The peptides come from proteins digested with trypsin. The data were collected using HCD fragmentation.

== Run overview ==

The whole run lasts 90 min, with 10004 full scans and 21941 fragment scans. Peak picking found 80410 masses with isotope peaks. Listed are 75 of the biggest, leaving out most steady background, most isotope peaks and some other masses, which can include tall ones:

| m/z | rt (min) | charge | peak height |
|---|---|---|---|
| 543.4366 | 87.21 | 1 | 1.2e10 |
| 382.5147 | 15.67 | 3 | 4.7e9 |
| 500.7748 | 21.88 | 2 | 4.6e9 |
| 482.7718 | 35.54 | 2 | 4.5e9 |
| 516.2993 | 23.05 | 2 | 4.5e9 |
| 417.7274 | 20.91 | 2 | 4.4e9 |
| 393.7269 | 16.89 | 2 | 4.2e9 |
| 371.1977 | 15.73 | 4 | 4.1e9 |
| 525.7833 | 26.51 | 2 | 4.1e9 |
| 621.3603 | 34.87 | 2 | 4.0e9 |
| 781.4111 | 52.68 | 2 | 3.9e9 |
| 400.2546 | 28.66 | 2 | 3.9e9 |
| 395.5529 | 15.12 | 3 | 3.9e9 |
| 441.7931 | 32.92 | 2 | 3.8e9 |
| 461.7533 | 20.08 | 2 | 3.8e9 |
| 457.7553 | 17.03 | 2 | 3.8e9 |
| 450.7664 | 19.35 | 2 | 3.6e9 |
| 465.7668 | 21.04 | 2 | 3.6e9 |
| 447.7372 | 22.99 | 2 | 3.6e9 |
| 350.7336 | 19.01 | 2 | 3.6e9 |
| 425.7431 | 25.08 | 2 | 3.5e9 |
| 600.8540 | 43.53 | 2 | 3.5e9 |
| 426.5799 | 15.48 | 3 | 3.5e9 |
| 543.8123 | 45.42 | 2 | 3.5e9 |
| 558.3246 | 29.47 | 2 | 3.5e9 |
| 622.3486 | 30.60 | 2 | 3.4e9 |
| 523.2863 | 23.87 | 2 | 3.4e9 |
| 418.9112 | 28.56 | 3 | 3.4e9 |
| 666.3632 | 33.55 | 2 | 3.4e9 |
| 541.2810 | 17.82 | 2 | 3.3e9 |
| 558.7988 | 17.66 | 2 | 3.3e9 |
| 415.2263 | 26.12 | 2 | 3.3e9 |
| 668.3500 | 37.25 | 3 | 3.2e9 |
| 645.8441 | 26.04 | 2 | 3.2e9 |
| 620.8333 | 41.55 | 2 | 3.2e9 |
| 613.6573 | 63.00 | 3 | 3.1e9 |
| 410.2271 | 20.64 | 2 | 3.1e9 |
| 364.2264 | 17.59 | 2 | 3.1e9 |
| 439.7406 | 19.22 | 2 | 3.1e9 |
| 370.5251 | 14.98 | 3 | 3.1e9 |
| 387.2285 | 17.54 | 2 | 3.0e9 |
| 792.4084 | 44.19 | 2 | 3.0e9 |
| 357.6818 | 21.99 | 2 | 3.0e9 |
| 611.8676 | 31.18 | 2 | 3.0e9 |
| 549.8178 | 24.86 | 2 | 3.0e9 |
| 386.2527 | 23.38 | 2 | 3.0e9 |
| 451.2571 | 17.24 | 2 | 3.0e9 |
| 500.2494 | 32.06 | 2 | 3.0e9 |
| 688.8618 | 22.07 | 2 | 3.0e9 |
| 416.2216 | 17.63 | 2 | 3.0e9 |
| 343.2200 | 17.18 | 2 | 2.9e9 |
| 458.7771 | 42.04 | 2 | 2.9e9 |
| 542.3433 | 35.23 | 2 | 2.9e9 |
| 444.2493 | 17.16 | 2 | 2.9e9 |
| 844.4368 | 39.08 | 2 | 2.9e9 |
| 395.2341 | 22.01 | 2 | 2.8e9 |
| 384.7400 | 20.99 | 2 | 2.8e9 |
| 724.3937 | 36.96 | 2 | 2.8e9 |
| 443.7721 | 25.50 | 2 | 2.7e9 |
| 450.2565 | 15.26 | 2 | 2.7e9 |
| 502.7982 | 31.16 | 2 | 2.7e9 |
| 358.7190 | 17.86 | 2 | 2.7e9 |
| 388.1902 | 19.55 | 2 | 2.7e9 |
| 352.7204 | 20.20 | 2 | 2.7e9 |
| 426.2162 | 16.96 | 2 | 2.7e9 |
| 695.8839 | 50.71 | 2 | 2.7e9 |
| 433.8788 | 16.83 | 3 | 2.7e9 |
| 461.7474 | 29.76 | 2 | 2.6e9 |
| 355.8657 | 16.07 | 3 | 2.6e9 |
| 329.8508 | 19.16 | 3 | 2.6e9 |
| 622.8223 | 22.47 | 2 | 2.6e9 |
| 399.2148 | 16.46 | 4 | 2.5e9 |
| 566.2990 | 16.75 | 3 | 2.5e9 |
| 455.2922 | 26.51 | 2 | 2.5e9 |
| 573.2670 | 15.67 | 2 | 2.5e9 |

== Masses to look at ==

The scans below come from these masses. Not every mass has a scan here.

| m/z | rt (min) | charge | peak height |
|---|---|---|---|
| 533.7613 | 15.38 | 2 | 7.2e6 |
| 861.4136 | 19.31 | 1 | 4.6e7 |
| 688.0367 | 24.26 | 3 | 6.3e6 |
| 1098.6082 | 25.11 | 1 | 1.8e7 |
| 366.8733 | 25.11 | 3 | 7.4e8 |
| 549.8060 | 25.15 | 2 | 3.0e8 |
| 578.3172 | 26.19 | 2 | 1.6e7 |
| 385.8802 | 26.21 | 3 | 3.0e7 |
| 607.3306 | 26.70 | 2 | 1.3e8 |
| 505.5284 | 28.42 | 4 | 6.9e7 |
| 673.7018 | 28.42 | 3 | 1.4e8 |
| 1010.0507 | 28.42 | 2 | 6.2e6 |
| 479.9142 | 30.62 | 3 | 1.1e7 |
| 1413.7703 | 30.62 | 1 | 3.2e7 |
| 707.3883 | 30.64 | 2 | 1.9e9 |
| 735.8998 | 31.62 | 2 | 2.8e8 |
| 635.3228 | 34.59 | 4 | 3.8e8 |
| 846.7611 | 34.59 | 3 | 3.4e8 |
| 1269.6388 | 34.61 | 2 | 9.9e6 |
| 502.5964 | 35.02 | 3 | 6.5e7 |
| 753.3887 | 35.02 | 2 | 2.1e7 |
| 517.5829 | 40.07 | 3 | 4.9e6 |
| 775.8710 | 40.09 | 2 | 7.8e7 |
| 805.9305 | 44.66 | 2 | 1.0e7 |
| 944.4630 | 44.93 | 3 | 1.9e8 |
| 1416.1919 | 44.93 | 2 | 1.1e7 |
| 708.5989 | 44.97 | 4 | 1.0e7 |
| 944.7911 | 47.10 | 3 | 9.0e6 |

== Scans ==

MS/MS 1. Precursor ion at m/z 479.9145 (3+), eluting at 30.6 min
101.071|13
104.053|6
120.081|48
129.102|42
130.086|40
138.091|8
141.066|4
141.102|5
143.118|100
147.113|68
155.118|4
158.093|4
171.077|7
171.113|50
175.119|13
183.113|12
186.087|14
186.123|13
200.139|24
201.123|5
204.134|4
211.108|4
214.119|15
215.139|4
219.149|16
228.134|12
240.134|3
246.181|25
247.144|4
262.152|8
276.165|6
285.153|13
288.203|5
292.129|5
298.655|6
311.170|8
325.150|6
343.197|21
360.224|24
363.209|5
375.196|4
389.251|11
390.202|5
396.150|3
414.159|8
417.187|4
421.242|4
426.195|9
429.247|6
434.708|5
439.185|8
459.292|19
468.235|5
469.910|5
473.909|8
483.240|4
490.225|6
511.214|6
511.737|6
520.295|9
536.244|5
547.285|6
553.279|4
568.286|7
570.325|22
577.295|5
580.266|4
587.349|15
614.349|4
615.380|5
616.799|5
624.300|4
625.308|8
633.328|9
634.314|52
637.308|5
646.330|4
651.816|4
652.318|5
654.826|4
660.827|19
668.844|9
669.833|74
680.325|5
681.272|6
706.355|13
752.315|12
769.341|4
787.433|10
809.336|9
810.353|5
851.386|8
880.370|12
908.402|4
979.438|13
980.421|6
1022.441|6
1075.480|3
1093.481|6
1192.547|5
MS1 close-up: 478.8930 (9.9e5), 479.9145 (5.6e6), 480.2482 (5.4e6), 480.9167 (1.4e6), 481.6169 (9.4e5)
Peak assignments: 101.071 -> immonium Q | 129.102 -> y1-H2O | 130.086 -> y1-NH3 | 143.118 -> a2 | 147.113 -> y1 | 158.093 -> int(AN-CO) | 171.113 -> b2 | 183.113 -> int(SL-H2O) | 186.087 -> int(AN) | 186.123 -> int(VN-CO) | 200.139 -> int(NL-CO) | 201.123 -> int(SL) | 214.119 -> int(VN) | 228.134 -> int(NL) | 246.181 -> y2 | 285.153 -> b3 | 343.197 -> y3-NH3 | 360.224 -> y3 | 459.292 -> y4 | 473.909 -> precursor-H2O+++ | 483.240 -> y9-H2O++ | 568.286 -> y11-H2O++ | 570.325 -> y5-NH3 | 577.295 -> y11++ | 587.349 -> y5 | 625.308 -> y12-H2O++ | 634.314 -> y12++ | 660.827 -> y13-H2O++ | 669.833 -> y13++ | 851.386 -> b9 | 979.438 -> b10 | 1192.547 -> b12
Plausible peptides:
1. VANLGSLGDQVNVK with an aluminium ion in place of three protons (+23.958 Da) (unlocalised), probability 90%

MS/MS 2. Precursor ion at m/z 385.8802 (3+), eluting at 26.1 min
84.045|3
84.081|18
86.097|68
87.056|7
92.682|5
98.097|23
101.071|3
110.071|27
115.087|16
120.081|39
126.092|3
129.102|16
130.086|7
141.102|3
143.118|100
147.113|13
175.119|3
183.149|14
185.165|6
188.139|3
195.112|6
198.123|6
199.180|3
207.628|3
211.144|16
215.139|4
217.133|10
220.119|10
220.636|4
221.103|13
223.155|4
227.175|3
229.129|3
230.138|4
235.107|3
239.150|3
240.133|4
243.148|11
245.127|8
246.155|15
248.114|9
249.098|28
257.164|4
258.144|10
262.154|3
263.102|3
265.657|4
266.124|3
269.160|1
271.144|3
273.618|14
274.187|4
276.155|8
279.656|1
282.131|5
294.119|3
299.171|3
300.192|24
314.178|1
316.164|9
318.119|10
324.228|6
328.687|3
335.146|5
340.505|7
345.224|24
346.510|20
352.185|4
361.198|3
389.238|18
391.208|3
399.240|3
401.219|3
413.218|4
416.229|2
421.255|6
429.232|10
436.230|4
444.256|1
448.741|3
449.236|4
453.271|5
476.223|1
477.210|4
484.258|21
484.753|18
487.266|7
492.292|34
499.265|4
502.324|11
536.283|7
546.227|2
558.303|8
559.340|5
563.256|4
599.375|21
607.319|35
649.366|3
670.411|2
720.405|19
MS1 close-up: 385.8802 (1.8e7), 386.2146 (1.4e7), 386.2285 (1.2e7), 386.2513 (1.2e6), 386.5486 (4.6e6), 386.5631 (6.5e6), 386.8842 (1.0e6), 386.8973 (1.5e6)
Peak assignments: 84.045 -> immonium Q-NH3 | 86.097 -> immonium L/I | 101.071 -> immonium Q | 110.071 -> immonium H | 120.081 -> immonium F | 143.118 -> a1 | 229.129 -> y2-NH3 | 235.107 -> int(DF-CO) | 246.155 -> y2 | 263.102 -> int(DF) | 266.124 -> int(QH) | 299.171 -> b2 | 345.224 -> y3 | 429.232 -> y7++ | 436.230 -> b3 | 484.258 -> y8-H2O++ | 484.753 -> y8-NH3++ | 492.292 -> y4 | 607.319 -> y5 | 720.405 -> y6
Plausible peptides:
1. (cam)-LQHIDFVRA, probability 75%

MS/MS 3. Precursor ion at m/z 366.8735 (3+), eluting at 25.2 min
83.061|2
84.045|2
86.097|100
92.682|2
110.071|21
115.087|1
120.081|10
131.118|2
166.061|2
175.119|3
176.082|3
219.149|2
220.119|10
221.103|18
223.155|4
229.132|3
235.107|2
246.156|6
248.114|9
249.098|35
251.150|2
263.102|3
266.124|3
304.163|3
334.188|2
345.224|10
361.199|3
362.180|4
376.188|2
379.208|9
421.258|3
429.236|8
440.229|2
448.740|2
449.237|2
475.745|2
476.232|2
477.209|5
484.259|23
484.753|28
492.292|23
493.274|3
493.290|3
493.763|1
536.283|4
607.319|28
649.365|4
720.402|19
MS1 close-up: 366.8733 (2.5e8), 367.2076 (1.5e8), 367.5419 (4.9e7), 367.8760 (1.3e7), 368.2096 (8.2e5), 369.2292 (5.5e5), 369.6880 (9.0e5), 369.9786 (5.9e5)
Peak assignments: 84.045 -> immonium Q-NH3 | 86.097 -> immonium L/I | 110.071 -> immonium H | 120.081 -> immonium F | 223.155 -> int(HI-CO) | 229.132 -> y2-NH3 | 235.107 -> int(DF-CO) | 246.156 -> y2 | 251.150 -> int(HI) | 263.102 -> int(DF) | 266.124 -> int(QH) | 304.163 -> b5++ | 345.224 -> y3 | 361.199 -> precursor-NH3+++ | 362.180 -> b3-NH3 | 376.188 -> int(IDF) | 379.208 -> b3 | 429.236 -> y7++ | 484.259 -> y8-H2O++ | 484.753 -> y8-NH3++ | 492.292 -> b4 | 607.319 -> b5 | 720.402 -> y6
Plausible peptides:
1. LQHIDFVRA, probability 99%

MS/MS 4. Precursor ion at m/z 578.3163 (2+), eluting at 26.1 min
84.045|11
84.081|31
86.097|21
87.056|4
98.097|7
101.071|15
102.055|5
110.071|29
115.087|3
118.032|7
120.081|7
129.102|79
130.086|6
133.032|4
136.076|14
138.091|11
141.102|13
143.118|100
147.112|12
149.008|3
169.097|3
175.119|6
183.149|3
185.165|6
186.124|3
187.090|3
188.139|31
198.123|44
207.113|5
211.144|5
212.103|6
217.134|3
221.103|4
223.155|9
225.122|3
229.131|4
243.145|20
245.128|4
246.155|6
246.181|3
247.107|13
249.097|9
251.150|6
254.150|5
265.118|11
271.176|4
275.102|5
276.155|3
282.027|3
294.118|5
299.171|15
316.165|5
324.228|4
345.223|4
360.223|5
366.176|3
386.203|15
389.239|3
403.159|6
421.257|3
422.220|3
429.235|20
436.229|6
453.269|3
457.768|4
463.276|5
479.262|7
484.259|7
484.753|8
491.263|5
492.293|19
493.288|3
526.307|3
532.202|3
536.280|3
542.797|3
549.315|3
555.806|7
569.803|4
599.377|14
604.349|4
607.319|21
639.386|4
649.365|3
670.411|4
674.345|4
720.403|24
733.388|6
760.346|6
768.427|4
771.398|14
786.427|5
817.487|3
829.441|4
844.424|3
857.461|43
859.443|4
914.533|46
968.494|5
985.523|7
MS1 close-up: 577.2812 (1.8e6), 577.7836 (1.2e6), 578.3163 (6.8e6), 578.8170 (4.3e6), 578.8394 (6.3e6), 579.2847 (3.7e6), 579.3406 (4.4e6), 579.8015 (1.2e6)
Relative to scan 3, the neutral mass is about 57.02 Da heavier. Shared peaks include that scan's y2, y3, y6 and y7++. Moved by the same mass: scan 3's b3 to 436.229, b4 to 549.315.
Peak assignments: 84.045 -> immonium Q-NH3 | 86.097 -> immonium L/I | 101.071 -> immonium Q | 110.071 -> immonium H | 120.081 -> immonium F | 143.118 -> a1 | 229.131 -> y2-NH3 | 246.155 -> y2 | 271.176 -> a2 | 299.171 -> b2 | 345.223 -> y3 | 366.176 -> int(HID) | 429.235 -> y7++ | 436.229 -> b3 | 484.259 -> y8-H2O++ | 484.753 -> y8-NH3++ | 492.293 -> y4 | 549.315 -> b4 | 569.803 -> precursor-NH3++ | 607.319 -> y5 | 720.403 -> y6 | 857.461 -> y7 | 968.494 -> y8-NH3 | 985.523 -> y8
Plausible peptides:
1. (cam)-LQHIDFVRA, probability 85%

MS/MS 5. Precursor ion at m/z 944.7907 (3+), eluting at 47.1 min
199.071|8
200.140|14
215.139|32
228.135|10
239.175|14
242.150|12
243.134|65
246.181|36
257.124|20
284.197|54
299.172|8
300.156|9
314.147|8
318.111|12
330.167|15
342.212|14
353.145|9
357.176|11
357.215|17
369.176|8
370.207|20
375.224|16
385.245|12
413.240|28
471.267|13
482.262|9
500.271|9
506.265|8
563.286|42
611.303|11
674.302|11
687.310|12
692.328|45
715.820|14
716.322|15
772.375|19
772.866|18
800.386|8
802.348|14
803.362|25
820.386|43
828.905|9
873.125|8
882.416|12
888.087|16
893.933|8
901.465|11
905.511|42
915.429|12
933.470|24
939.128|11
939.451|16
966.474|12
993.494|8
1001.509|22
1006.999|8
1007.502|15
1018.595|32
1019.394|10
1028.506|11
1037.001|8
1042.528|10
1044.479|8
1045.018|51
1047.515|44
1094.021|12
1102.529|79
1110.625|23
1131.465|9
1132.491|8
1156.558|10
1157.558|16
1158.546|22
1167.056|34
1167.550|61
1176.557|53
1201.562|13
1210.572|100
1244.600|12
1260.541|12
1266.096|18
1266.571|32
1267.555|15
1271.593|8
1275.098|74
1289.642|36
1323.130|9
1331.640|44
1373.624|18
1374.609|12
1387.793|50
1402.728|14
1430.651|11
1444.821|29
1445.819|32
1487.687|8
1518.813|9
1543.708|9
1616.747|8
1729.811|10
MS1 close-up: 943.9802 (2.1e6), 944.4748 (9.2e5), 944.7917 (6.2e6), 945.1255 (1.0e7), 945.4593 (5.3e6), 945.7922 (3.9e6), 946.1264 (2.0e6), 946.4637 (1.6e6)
Peak assignments: 200.140 -> int(NL-CO) | 215.139 -> int(IE-CO) | 228.135 -> int(NL) | 242.150 -> int(QL) | 243.134 -> int(IE) | 246.181 -> y2 | 284.197 -> b3 | 318.111 -> int(EGM) | 330.167 -> int(IES) | 357.176 -> int(DQL) | 357.215 -> y3-H2O | 375.224 -> y3 | 385.245 -> a4 | 413.240 -> b4 | 482.262 -> b5-H2O | 500.271 -> b5 | 506.265 -> y4 | 563.286 -> y5 | 611.303 -> b6-H2O | 692.328 -> y6 | 715.820 -> b13++ | 716.322 -> b13++ 13C | 772.375 -> b14++ | 803.362 -> y7-NH3 | 820.386 -> y7 | 828.905 -> b15++ | 888.087 -> y23+++ | 901.465 -> y15++ | 933.470 -> y8 | 939.128 -> precursor-NH3+++ | 1001.509 -> y17++ | 1006.999 -> b18++ | 1007.502 -> b18++ 13C | 1045.018 -> y18++ | 1047.515 -> y9 | 1094.021 -> y19-NH3++ | 1102.529 -> y19++ | 1158.546 -> y10-H2O | 1167.056 -> y20++ | 1167.550 -> y20++ 13C | 1176.557 -> y10 | 1201.562 -> y21-H2O++ | 1210.572 -> y21++ | 1266.096 -> y22-H2O++ | 1266.571 -> y22-NH3++ | 1275.098 -> y22++ | 1289.642 -> y11 | 1323.130 -> y23-NH3++ | 1331.640 -> y23++ | 1402.728 -> y12 | 1430.651 -> b13 | 1543.708 -> b14
Plausible peptides:
1. AVIESEN(deam)SAERDQLLENLQEGMEVK, probability 99%

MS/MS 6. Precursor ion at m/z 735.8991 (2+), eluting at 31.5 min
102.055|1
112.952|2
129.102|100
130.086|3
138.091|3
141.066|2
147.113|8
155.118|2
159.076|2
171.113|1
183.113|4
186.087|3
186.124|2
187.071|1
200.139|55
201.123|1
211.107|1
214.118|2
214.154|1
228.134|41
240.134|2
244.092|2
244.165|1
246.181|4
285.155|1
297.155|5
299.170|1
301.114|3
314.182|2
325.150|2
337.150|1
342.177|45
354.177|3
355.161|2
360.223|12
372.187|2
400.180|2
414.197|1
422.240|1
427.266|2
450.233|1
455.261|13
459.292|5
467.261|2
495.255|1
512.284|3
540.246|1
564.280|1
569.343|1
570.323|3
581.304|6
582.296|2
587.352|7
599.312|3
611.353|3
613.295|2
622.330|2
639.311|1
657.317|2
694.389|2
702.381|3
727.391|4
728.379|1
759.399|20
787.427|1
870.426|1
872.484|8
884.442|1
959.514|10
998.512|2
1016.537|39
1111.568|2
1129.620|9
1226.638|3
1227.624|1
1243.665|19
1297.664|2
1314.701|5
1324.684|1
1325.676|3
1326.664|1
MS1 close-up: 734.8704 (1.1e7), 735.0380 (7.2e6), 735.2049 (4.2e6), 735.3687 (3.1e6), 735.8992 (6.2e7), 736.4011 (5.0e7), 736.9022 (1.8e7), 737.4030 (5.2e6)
Against scan 1, the neutral mass is about 33.06 Da heavier. Recurring here: scan 1's y1, y2, y3, y4 and y5. Moved by the same mass: that scan's b9 to 884.442.
Peak assignments: 129.102 -> a1 | 130.086 -> y1-NH3 | 147.113 -> y1 | 171.113 -> int(LG) | 183.113 -> int(SL-H2O) | 186.087 -> int(AN) | 186.124 -> int(VN-CO) | 200.139 -> a2 | 201.123 -> int(SL) | 214.118 -> int(VN) | 228.134 -> b2 | 244.092 -> int(DQ) | 246.181 -> y2 | 285.155 -> int(NLG) | 299.170 -> int(ANL) | 301.114 -> int(GDQ) | 314.182 -> a3 | 325.150 -> b3-NH3 | 342.177 -> b3 | 360.223 -> y3 | 372.187 -> int(NLGS) | 400.180 -> int(GDQV) | 414.197 -> int(LGDQ) | 427.266 -> a4 | 455.261 -> b4 | 459.292 -> y4 | 495.255 -> b5-NH3 | 512.284 -> b5 | 570.323 -> y5-NH3 | 581.304 -> b6-H2O | 587.352 -> y5 | 599.312 -> b6 | 622.330 -> y12++ | 694.389 -> b7-H2O | 702.381 -> y6 | 727.391 -> precursor-NH3++ | 759.399 -> y7 | 872.484 -> y8 | 884.442 -> b9 | 959.514 -> y9 | 1016.537 -> y10 | 1111.568 -> b11 | 1129.620 -> y11 | 1226.638 -> y12-NH3 | 1243.665 -> y12 | 1297.664 -> y13-NH3 | 1314.701 -> y13 | 1324.684 -> b13
Plausible peptides:
1. (cam)-VANLGSLGDQVNVK, probability 65%

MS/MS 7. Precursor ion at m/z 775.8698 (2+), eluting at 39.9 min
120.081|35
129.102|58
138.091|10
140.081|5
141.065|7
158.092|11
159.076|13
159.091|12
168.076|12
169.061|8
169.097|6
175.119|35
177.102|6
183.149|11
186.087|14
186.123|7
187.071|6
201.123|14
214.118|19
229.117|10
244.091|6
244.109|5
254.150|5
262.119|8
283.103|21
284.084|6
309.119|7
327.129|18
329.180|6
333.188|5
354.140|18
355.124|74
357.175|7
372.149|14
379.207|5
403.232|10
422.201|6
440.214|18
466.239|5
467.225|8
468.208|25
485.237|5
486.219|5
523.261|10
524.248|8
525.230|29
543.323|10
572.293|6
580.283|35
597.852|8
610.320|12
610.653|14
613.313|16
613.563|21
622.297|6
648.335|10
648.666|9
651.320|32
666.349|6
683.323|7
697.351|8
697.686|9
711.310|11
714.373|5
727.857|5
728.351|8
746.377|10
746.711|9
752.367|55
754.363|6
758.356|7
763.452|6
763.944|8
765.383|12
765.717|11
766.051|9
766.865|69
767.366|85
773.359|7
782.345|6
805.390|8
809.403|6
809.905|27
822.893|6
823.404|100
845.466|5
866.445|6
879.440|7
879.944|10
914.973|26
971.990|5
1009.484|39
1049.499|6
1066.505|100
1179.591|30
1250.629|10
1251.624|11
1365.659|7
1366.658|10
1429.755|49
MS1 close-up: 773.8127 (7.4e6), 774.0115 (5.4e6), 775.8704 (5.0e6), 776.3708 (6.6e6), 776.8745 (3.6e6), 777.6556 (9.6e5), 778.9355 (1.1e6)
Peak assignments: 120.081 -> immonium F | 158.092 -> a2 | 159.076 -> int(N(deam)A-CO) | 159.091 -> immonium W | 168.076 -> b2-H2O | 169.061 -> b2-NH3 | 175.119 -> y1 | 186.087 -> b2 | 187.071 -> int(N(deam)A) | 244.091 -> int(GN(deam)A) | 244.109 -> int(GW) | 283.103 -> b3-H2O | 284.084 -> b3-NH3 | 354.140 -> b4-H2O | 355.124 -> b4-NH3 | 357.175 -> int(GN(deam)AL) | 372.149 -> b4 | 379.207 -> y3 | 466.239 -> y4 | 467.225 -> b5-H2O | 468.208 -> b5-NH3 | 485.237 -> b5 | 523.261 -> y5 | 524.248 -> b6-H2O | 525.230 -> b6-NH3 | 580.283 -> y6 | 651.320 -> y7 | 683.323 -> y14++ | 711.310 -> b7-NH3 | 752.367 -> y8 | 766.865 -> precursor-H2O++ | 767.366 -> precursor-H2O++ 13C | 782.345 -> b8-NH3 | 805.390 -> y9-H2O | 823.404 -> y9 | 1009.484 -> y10 | 1066.505 -> y11 | 1179.591 -> y12 | 1250.629 -> y13 | 1251.624 -> y13 13C | 1365.659 -> y14 | 1366.658 -> y14 13C
Plausible peptides:
1. QGN(deam)ALGWATAGGSGFR, probability 98%

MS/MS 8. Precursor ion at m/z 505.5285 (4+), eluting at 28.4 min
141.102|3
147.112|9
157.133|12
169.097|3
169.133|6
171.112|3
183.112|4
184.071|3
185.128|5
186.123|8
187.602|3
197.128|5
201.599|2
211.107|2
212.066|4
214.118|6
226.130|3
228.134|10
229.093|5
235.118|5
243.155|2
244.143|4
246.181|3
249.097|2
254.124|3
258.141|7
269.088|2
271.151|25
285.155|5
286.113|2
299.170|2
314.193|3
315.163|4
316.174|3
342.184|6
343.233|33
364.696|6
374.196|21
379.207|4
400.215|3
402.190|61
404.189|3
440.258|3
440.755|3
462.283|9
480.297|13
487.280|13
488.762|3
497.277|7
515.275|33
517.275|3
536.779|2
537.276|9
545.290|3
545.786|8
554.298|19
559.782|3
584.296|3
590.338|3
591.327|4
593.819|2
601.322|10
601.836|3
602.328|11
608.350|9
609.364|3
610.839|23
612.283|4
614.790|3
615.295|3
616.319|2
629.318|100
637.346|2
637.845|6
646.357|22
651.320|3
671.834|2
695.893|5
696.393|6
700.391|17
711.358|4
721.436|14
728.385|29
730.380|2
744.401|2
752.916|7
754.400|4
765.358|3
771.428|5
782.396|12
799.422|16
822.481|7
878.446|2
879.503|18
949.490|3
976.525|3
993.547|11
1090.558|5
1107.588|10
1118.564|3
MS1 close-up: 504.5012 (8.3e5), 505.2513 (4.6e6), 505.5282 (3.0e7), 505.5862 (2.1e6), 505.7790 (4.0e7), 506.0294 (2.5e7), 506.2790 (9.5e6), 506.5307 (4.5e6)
Peak assignments: 147.112 -> y1 | 157.133 -> int(AL-CO) | 169.133 -> int(PV-CO) | 171.112 -> int(VA) | 185.128 -> int(AL) | 186.123 -> int(NV-CO) | 197.128 -> int(PV) | 201.599 -> b3++ | 214.118 -> int(NV) | 228.134 -> int(IN) | 229.093 -> int(NN) | 235.118 -> int(HP) | 243.155 -> a2 | 246.181 -> y2 | 254.124 -> b2-NH3 | 258.141 -> b4++ | 271.151 -> b2 | 285.155 -> int(NVA) | 286.113 -> int(NNG) | 299.170 -> int(ALN) | 315.163 -> b5++ | 343.233 -> y3 | 364.696 -> b6++ | 374.196 -> a3 | 379.207 -> int(LQH) | 400.215 -> b7++ | 402.190 -> b3 | 440.258 -> y8++ | 462.283 -> y4-H2O | 480.297 -> y4 | 487.280 -> a4 | 488.762 -> y9-NH3++ | 497.277 -> y9++ | 515.275 -> b4 | 545.290 -> y10-H2O++ | 545.786 -> y10-NH3++ | 554.298 -> y10++ | 591.327 -> y5-NH3 | 601.322 -> a5 | 601.836 -> y11-H2O++ | 602.328 -> y11-NH3++ | 608.350 -> y5 | 610.839 -> y11++ | 629.318 -> b5 | 637.346 -> y12-H2O++ | 637.845 -> y12-NH3++ | 646.357 -> y12++ | 695.893 -> y13++ | 696.393 -> y13++ 13C | 700.391 -> a6 | 711.358 -> b6-NH3 | 721.436 -> y6 | 728.385 -> b6 | 744.401 -> y14-NH3++ | 752.916 -> y14++ | 771.428 -> a7 | 782.396 -> b7-NH3 | 799.422 -> b7 | 822.481 -> y7 | 879.503 -> y8 | 976.525 -> y9-NH3 | 993.547 -> y9 | 1090.558 -> y10-NH3 | 1107.588 -> y10
Plausible peptides:
1. RNMINVALNNGTLQHPVK, probability 99%

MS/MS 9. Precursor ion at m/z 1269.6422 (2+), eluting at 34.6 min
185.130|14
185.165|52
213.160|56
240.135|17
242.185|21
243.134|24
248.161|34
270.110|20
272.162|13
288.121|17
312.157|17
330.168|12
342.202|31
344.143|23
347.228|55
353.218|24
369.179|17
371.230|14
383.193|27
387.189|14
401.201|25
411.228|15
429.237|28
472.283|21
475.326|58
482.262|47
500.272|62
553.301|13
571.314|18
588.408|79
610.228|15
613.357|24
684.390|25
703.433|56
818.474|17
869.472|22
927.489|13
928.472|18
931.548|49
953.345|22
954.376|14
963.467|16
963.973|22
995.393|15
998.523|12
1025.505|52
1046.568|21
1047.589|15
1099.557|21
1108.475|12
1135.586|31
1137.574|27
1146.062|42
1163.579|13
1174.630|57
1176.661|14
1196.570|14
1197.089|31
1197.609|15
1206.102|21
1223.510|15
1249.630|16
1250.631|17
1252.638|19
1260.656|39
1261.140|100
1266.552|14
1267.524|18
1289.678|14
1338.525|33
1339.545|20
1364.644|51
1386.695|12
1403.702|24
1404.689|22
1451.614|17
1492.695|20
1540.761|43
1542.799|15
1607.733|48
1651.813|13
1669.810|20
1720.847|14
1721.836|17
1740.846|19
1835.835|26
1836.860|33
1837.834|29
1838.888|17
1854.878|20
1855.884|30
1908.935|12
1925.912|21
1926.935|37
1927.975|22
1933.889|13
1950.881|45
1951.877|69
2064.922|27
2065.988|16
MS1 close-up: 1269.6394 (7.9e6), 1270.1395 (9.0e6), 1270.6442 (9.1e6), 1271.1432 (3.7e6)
Peak assignments: 185.130 -> int(AI) | 185.165 -> a2 | 213.160 -> b2 | 242.185 -> int(LK) | 243.134 -> int(LE) | 248.161 -> y2 | 270.110 -> int(ESA-H2O) | 272.162 -> int(SAI) | 288.121 -> int(ESA) | 312.157 -> int(LES-H2O) | 330.168 -> int(LES) | 342.202 -> b3 | 344.143 -> int(DID) | 347.228 -> y3 | 401.201 -> int(LESA) | 411.228 -> b4-H2O | 429.237 -> b4 | 475.326 -> y4 | 482.262 -> b5-H2O | 500.272 -> b5 | 588.408 -> y5 | 613.357 -> b6 | 684.390 -> b7 | 703.433 -> y6 | 818.474 -> y7 | 869.472 -> b9 | 931.548 -> y8 | 963.467 -> y18++ | 963.973 -> y18++ 13C | 998.523 -> b10 | 1046.568 -> y9 | 1135.586 -> b11 | 1146.062 -> b22++ | 1163.579 -> y22++ | 1174.630 -> y11 | 1196.570 -> b23++ | 1249.630 -> b12 | 1250.631 -> b12 13C | 1260.656 -> precursor-H2O++ | 1261.140 -> precursor-NH3++ | 1289.678 -> y12 | 1364.644 -> b13 | 1386.695 -> y13-NH3 | 1403.702 -> y13 | 1492.695 -> b15 | 1540.761 -> y14 | 1607.733 -> b16 | 1651.813 -> y15-H2O | 1669.810 -> y15 | 1720.847 -> b17 | 1721.836 -> b17 13C | 1740.846 -> y16 | 1835.835 -> b18 | 1836.860 -> y17-H2O | 1837.834 -> y17-NH3 | 1854.878 -> y17 | 1855.884 -> y17 13C | 1925.912 -> y18 | 1950.881 -> b19 | 1951.877 -> b19 13C
Plausible peptides:
1. VLESAIANAEHNDGADIDDLKVTK, probability 99%

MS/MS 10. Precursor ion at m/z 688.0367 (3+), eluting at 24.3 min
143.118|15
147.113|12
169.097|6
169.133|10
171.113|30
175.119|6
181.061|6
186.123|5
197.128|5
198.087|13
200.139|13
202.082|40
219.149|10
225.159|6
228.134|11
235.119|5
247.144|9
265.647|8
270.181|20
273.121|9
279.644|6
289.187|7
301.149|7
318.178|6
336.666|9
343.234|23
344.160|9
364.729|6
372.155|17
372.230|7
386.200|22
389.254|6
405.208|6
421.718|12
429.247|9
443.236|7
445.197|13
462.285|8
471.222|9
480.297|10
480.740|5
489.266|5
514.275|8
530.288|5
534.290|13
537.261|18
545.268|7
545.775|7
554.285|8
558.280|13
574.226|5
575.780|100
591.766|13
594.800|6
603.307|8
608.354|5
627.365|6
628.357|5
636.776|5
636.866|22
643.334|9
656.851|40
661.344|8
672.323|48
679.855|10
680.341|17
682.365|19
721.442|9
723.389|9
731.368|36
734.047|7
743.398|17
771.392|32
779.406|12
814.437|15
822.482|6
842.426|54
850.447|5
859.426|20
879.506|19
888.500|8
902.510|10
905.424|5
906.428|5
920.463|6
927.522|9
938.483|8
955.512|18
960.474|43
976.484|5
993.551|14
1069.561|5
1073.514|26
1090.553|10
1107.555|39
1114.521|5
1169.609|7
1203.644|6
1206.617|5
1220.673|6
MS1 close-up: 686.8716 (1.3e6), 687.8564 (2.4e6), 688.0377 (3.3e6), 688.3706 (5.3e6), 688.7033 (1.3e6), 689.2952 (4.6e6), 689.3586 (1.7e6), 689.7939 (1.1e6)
Against scan 8, the neutral mass is about 43.00 Da heavier. Recurring here: that scan's y1, y3, y4, y5, y7, y8 and y9. Shifted by that mass, divided by the ion's charge: that scan's b3 to 445.197, b4 to 558.280, b4++ to 279.644, b5 to 672.323, b5++ to 336.666.
Peak assignments: 147.113 -> y1 | 273.121 -> int(NGT) | 279.644 -> b4++ | 336.666 -> b5++ | 343.234 -> y3 | 386.200 -> b6++ | 421.718 -> b7++ | 445.197 -> b3 | 462.285 -> y4-H2O | 480.297 -> y4 | 530.288 -> a4 | 558.280 -> b4 | 608.354 -> y5 | 672.323 -> b5 | 682.365 -> precursor-NH3+++ | 743.398 -> a6 | 771.392 -> b6 | 814.437 -> a7 | 822.482 -> y7 | 842.426 -> b7 | 879.506 -> y8 | 927.522 -> a8 | 938.483 -> b8-NH3 | 955.512 -> b8 | 993.551 -> y9 | 1069.561 -> b9 | 1090.553 -> y10-NH3 | 1203.644 -> y11-NH3 | 1220.673 -> y11
Plausible peptides:
1. (carb)-RNMINVALNNGTLQHPVK, probability 80%

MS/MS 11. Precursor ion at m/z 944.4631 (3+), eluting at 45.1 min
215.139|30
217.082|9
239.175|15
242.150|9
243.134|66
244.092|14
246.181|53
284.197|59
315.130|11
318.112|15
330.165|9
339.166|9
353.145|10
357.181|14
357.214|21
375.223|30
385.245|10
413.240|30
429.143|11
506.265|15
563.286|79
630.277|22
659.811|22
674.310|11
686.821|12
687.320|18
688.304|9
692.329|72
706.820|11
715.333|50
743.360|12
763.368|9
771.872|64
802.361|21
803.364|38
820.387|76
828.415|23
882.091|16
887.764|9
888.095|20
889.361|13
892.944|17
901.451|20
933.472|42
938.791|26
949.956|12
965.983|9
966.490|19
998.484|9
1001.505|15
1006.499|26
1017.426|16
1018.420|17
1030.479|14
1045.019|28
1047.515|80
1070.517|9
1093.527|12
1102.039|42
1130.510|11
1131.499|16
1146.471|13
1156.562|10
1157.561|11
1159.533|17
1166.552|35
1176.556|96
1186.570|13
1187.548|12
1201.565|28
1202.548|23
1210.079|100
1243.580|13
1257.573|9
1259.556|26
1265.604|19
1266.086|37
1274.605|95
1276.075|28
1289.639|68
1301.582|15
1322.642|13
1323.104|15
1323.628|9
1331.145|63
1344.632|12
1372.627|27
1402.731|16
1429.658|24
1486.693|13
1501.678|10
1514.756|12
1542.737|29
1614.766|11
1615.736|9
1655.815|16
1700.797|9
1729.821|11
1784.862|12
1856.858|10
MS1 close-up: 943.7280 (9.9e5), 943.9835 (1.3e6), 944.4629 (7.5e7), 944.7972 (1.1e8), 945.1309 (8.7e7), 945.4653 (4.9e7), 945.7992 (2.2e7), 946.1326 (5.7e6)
Against scan 5, this peptide measures about 0.98 Da lighter. Shared peaks include scan 5's y8, y9, y10, y11, y12, y15++, y17++ and y18++. Shifted by that mass, divided by the ion's charge: scan 5's b13 to 1429.658, b13++ to 715.333, b14 to 1542.737, b14++ to 771.872, b15++ to 828.415.
Peak assignments: 215.139 -> int(IE-CO) | 217.082 -> int(ES) | 242.150 -> int(QL) | 243.134 -> int(IE) | 244.092 -> int(EN) | 246.181 -> y2 | 284.197 -> b3 | 315.130 -> int(QEG) | 318.112 -> int(EGM) | 330.165 -> int(IES) | 357.214 -> y3-H2O | 375.223 -> y3 | 385.245 -> a4 | 413.240 -> b4 | 506.265 -> y4 | 563.286 -> y5 | 674.310 -> y6-H2O | 692.329 -> y6 | 706.820 -> b13-NH3++ | 715.333 -> b13++ | 743.360 -> b7 | 763.368 -> b14-NH3++ | 771.872 -> b14++ | 803.364 -> y7-NH3 | 820.387 -> y7 | 828.415 -> b15++ | 887.764 -> y23+++ | 888.095 -> y23+++ 13C | 892.944 -> b16++ | 901.451 -> y15++ | 933.472 -> y8 | 938.791 -> precursor-NH3+++ | 949.956 -> b17++ | 965.983 -> y16++ | 966.490 -> y16++ 13C | 1001.505 -> y17++ | 1006.499 -> b18++ | 1030.479 -> b10 | 1045.019 -> y18++ | 1047.515 -> y9 | 1070.517 -> b19++ | 1093.527 -> y19-NH3++ | 1102.039 -> y19++ | 1157.561 -> y20-H2O++ | 1159.533 -> y10-NH3 | 1166.552 -> y20++ | 1176.556 -> y10 | 1186.570 -> b11 | 1201.565 -> y21-NH3++ | 1210.079 -> y21++ | 1265.604 -> y22-H2O++ | 1266.086 -> y22-NH3++ | 1274.605 -> y22++ | 1289.639 -> y11 | 1301.582 -> b12 | 1322.642 -> y23-NH3++ | 1331.145 -> y23++ | 1402.731 -> y12 | 1429.658 -> b13 | 1542.737 -> b14 | 1655.815 -> b15 | 1784.862 -> b16
Plausible peptides:
1. AVIESENSAERDQLLENLQEGMEVK, probability 99%

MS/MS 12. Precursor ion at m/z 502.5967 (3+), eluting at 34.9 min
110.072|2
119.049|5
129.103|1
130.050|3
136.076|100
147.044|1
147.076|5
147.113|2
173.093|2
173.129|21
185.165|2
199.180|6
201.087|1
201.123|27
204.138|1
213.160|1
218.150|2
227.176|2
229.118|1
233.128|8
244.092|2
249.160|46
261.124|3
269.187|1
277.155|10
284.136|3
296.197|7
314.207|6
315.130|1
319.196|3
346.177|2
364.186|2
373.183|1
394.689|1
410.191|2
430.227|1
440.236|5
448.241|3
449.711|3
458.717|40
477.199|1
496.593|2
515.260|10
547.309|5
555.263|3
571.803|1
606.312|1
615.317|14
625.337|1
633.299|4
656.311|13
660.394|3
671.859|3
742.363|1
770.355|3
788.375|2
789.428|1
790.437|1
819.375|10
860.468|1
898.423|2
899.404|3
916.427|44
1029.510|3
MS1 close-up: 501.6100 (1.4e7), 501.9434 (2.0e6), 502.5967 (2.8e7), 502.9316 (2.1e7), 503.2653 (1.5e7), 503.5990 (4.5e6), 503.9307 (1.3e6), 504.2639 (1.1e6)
Peak assignments: 110.072 -> immonium H | 130.050 -> y1-NH3 | 136.076 -> immonium Y | 147.076 -> y1 | 173.129 -> int(LS-CO) | 201.123 -> int(LS) | 233.128 -> int(PY-CO) | 249.160 -> a2 | 261.124 -> int(PY) | 277.155 -> b2 | 284.136 -> y2 | 296.197 -> int(LSL-H2O) | 314.207 -> int(LSL) | 346.177 -> b3-H2O | 364.186 -> b3 | 373.183 -> int(TDR) | 410.191 -> y6++ | 440.236 -> y3 | 449.711 -> y7-H2O++ | 458.717 -> y7++ | 477.199 -> int(PYTD) | 496.593 -> precursor-H2O+++ | 515.260 -> y8++ | 555.263 -> y4 | 571.803 -> y9++ | 606.312 -> y10-H2O++ | 615.317 -> y10++ | 633.299 -> int(PYTDR) | 656.311 -> y5 | 671.859 -> y11++ | 770.355 -> int(PYTDRH) | 819.375 -> y6 | 898.423 -> y7-H2O | 899.404 -> y7-NH3 | 916.427 -> y7 | 1029.510 -> y8
Plausible peptides:
1. YLSLLPYTDRHQ, probability 99%
Likely also present: LIDQATAEIVETAK, charge 3, m/z 501.27; its peaks: 147.113 -> y1 | 218.150 -> y2 | 227.176 -> b2 | 319.196 -> y3 | 448.241 -> y4 | 547.309 -> y5 | 660.394 -> y6 | 860.468 -> y8

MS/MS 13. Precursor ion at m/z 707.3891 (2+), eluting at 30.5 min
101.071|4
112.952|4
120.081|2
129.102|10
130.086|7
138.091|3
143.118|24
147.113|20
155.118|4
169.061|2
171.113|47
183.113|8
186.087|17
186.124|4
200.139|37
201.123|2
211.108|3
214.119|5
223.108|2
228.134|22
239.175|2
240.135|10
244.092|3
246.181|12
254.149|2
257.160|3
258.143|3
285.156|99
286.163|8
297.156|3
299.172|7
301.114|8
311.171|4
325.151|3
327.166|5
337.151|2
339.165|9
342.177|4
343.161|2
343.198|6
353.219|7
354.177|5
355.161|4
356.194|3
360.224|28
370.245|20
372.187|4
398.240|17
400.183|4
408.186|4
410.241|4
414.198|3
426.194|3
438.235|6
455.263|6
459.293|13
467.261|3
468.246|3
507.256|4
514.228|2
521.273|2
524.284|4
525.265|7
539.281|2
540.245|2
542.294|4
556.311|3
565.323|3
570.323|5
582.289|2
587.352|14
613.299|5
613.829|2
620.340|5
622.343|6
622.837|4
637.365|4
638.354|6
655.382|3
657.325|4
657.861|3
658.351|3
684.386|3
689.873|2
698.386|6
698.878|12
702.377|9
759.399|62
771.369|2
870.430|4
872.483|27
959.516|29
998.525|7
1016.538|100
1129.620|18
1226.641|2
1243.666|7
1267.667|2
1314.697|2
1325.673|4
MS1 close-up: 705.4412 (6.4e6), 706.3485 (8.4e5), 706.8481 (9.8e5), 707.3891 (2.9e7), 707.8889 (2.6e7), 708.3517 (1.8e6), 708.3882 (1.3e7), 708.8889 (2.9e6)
Against scan 1, this peptide measures about 23.96 Da lighter. Shared peaks include that scan's b2, b3, y1, y2, y3, y4 and y5. Shifted by that mass, divided by the ion's charge: that scan's y13++ to 657.861.
Peak assignments: 101.071 -> immonium Q | 129.102 -> y1-H2O | 130.086 -> y1-NH3 | 143.118 -> a2 | 147.113 -> y1 | 171.113 -> b2 | 183.113 -> int(SL-H2O) | 186.087 -> int(AN) | 186.124 -> int(VN-CO) | 200.139 -> int(NL-CO) | 201.123 -> int(SL) | 214.119 -> int(VN) | 228.134 -> int(NL) | 240.135 -> int(LGS-H2O) | 244.092 -> int(DQ) | 246.181 -> y2 | 257.160 -> a3 | 258.143 -> int(LGS) | 285.156 -> b3 | 299.172 -> int(ANL) | 301.114 -> int(GDQ) | 342.177 -> int(QVN) | 343.161 -> int(DQV) | 343.198 -> y3-NH3 | 356.194 -> int(ANLG) | 360.224 -> y3 | 370.245 -> a4 | 372.187 -> int(NLGS) | 398.240 -> b4 | 400.183 -> int(GDQV) | 414.198 -> int(LGDQ) | 438.235 -> b5-NH3 | 455.263 -> b5 | 459.293 -> y4 | 524.284 -> b6-H2O | 525.265 -> b6-NH3 | 542.294 -> b6 | 556.311 -> y11-H2O++ | 570.323 -> y5-NH3 | 587.352 -> y5 | 637.365 -> b7-H2O | 638.354 -> b7-NH3 | 655.382 -> b7 | 657.861 -> y13++ | 698.386 -> precursor-H2O++ | 698.878 -> precursor-NH3++ | 702.377 -> y6 | 759.399 -> y7 | 872.483 -> y8 | 959.516 -> y9 | 998.525 -> y10-H2O | 1016.538 -> y10 | 1129.620 -> y11 | 1226.641 -> y12-NH3 | 1243.666 -> y12 | 1267.667 -> b13 | 1314.697 -> y13
Plausible peptides:
1. VANLGSLGDQVNVK, probability 99%

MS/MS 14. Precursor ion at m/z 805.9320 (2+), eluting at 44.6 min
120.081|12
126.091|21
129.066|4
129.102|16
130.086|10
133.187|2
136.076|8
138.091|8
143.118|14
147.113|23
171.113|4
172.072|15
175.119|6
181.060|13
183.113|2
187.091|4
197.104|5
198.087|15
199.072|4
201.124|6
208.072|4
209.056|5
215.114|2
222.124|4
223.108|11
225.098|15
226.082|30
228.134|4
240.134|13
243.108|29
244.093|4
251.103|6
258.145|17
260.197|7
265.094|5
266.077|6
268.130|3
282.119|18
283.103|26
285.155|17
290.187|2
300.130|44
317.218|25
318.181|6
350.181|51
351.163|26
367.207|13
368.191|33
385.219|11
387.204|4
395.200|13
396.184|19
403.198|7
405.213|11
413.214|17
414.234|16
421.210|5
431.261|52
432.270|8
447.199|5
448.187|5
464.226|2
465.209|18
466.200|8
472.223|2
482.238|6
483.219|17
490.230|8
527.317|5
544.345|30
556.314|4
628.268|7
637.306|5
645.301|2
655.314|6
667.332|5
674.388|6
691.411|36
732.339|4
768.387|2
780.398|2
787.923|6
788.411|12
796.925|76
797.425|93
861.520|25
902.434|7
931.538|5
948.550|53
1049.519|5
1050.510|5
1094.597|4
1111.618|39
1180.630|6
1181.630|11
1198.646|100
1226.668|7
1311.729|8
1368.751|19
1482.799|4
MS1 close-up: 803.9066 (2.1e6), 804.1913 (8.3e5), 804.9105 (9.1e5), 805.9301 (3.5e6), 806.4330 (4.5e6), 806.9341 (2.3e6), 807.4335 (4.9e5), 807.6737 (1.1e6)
Peak assignments: 120.081 -> immonium F | 126.091 -> immonium K(ac)-NH3 | 129.102 -> y1-H2O | 130.086 -> y1-NH3 | 136.076 -> immonium Y | 143.118 -> immonium K(ac) | 147.113 -> y1 | 171.113 -> int(GI) | 172.072 -> int(NG) | 183.113 -> int(IS-H2O) | 201.124 -> int(IS) | 215.114 -> a2 | 223.108 -> int(SY-CO) | 225.098 -> b2-H2O | 226.082 -> b2-NH3 | 228.134 -> int(IN) | 240.134 -> int(SK(ac)-H2O) | 243.108 -> b2 | 251.103 -> int(SY) | 258.145 -> int(SK(ac)) | 260.197 -> y2 | 282.119 -> b3-H2O | 283.103 -> b3-NH3 | 285.155 -> int(NGI) | 290.187 -> int(K(ac)F-CO) | 300.130 -> b3 | 317.218 -> y3 | 318.181 -> int(K(ac)F) | 385.219 -> a4 | 387.204 -> int(SK(ac)F-H2O) | 395.200 -> b4-H2O | 396.184 -> b4-NH3 | 403.198 -> int(YSK(ac)-H2O) | 405.213 -> int(SK(ac)F) | 413.214 -> b4 | 414.234 -> y4-NH3 | 421.210 -> int(YSK(ac)) | 431.261 -> y4 | 482.238 -> b5-H2O | 483.219 -> b5-NH3 | 527.317 -> y5-NH3 | 544.345 -> y5 | 556.314 -> y9++ | 645.301 -> b6-H2O | 667.332 -> b12-H2O++ | 674.388 -> y6-NH3 | 691.411 -> y6 | 796.925 -> precursor-H2O++ | 797.425 -> precursor-H2O++ 13C | 861.520 -> y7 | 902.434 -> b8-H2O | 948.550 -> y8 | 1094.597 -> y9-NH3 | 1111.618 -> y9 | 1180.630 -> y10-H2O | 1198.646 -> y10 | 1311.729 -> y11 | 1368.751 -> y12 | 1482.799 -> y13
Plausible peptides:
1. QNGISYSK(ac)FINGLK, probability 90%

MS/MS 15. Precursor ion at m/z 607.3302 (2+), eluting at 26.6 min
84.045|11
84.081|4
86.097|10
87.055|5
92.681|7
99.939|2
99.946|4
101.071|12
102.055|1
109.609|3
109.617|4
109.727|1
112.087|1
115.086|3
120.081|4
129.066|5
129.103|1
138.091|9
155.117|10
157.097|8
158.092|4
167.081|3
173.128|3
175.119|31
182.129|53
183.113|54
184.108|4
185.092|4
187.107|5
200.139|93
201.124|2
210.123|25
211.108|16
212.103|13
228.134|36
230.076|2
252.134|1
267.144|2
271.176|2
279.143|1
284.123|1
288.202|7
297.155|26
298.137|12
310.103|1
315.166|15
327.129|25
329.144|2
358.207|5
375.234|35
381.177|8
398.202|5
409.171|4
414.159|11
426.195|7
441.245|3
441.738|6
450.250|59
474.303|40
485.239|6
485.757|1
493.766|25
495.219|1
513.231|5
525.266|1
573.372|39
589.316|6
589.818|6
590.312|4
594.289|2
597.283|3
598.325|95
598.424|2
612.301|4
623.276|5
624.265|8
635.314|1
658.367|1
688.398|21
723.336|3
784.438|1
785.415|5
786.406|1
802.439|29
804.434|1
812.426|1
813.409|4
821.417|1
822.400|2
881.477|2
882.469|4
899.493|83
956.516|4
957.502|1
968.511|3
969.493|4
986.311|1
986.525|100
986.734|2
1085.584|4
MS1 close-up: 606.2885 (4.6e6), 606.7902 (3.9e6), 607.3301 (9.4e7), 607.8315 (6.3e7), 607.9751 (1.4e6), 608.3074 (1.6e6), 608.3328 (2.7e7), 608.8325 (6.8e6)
Peak assignments: 84.045 -> immonium Q-NH3 | 86.097 -> immonium L/I | 87.055 -> immonium N | 101.071 -> a1 | 112.087 -> immonium R-NH3 | 157.097 -> int(SP-CO) | 158.092 -> y1-NH3 | 167.081 -> int(SP-H2O) | 173.128 -> int(SI-CO) | 175.119 -> y1 | 183.113 -> int(SI-H2O) | 184.108 -> int(PN-CO) | 185.092 -> int(SP) | 187.107 -> int(VS) | 200.139 -> a2 | 201.124 -> int(SI) | 210.123 -> b2-H2O | 211.108 -> b2-NH3 | 212.103 -> int(PN) | 228.134 -> b2 | 230.076 -> int(ND) | 271.176 -> y2-NH3 | 288.202 -> y2 | 297.155 -> b3-H2O | 298.137 -> b3-NH3 | 315.166 -> b3 | 327.129 -> int(PND) | 329.144 -> int(NDV) | 358.207 -> y3-NH3 | 375.234 -> y3 | 398.202 -> int(VSPN) | 414.159 -> int(SPND) | 426.195 -> int(PNDV) | 441.245 -> y8-H2O++ | 441.738 -> y8-NH3++ | 450.250 -> y8++ | 474.303 -> y4 | 493.766 -> y9++ | 525.266 -> int(PNDVV) | 573.372 -> y5 | 598.325 -> precursor-H2O++ | 612.301 -> int(PNDVVS) | 623.276 -> b6-H2O | 624.265 -> b6-NH3 | 688.398 -> y6 | 723.336 -> b7-NH3 | 785.415 -> y7-NH3 | 802.439 -> y7 | 821.417 -> b8-H2O | 822.400 -> b8-NH3 | 881.477 -> y8-H2O | 882.469 -> y8-NH3 | 899.493 -> y8 | 968.511 -> y9-H2O | 969.493 -> y9-NH3 | 986.525 -> y9 | 1085.584 -> y10
Plausible peptides:
1. QVSPNDVVSIR, probability 99%

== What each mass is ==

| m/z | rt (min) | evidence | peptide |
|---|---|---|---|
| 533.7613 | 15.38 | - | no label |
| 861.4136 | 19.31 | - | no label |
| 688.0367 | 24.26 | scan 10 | (carb)-RNMINVALNNGTLQHPVK (uncertain) |
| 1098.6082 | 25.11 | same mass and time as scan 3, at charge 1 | LQHIDFVRA |
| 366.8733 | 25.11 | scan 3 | LQHIDFVRA |
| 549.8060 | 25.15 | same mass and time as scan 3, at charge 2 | LQHIDFVRA |
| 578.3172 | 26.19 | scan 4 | (cam)-LQHIDFVRA |
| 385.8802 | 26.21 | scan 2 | (cam)-LQHIDFVRA (uncertain) |
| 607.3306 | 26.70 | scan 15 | QVSPNDVVSIR |
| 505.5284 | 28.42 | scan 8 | RNMINVALNNGTLQHPVK |
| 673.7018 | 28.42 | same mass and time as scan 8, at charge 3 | RNMINVALNNGTLQHPVK |
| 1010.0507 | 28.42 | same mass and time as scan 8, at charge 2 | RNMINVALNNGTLQHPVK |
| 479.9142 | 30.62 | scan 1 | VANLGSLGDQVNVK and an aluminium ion in place of three protons (+23.958 Da), position not fixed by the fragments |
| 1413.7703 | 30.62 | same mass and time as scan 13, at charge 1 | VANLGSLGDQVNVK |
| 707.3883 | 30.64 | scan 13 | VANLGSLGDQVNVK |
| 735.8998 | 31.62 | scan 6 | (cam)-VANLGSLGDQVNVK (uncertain) |
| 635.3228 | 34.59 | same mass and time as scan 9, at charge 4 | VLESAIANAEHNDGADIDDLKVTK |
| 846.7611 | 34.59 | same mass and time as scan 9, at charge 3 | VLESAIANAEHNDGADIDDLKVTK |
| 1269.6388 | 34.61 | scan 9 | VLESAIANAEHNDGADIDDLKVTK |
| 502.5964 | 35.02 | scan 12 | YLSLLPYTDRHQ |
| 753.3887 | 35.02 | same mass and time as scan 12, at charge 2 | YLSLLPYTDRHQ |
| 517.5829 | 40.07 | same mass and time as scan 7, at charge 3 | QGN(deam)ALGWATAGGSGFR |
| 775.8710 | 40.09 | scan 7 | QGN(deam)ALGWATAGGSGFR |
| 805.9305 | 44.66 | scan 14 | QNGISYSK(ac)FINGLK |
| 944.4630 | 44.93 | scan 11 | AVIESENSAERDQLLENLQEGMEVK |
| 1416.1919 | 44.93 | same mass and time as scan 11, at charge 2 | AVIESENSAERDQLLENLQEGMEVK |
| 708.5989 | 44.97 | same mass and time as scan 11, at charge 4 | AVIESENSAERDQLLENLQEGMEVK |
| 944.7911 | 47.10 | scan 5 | AVIESEN(deam)SAERDQLLENLQEGMEVK |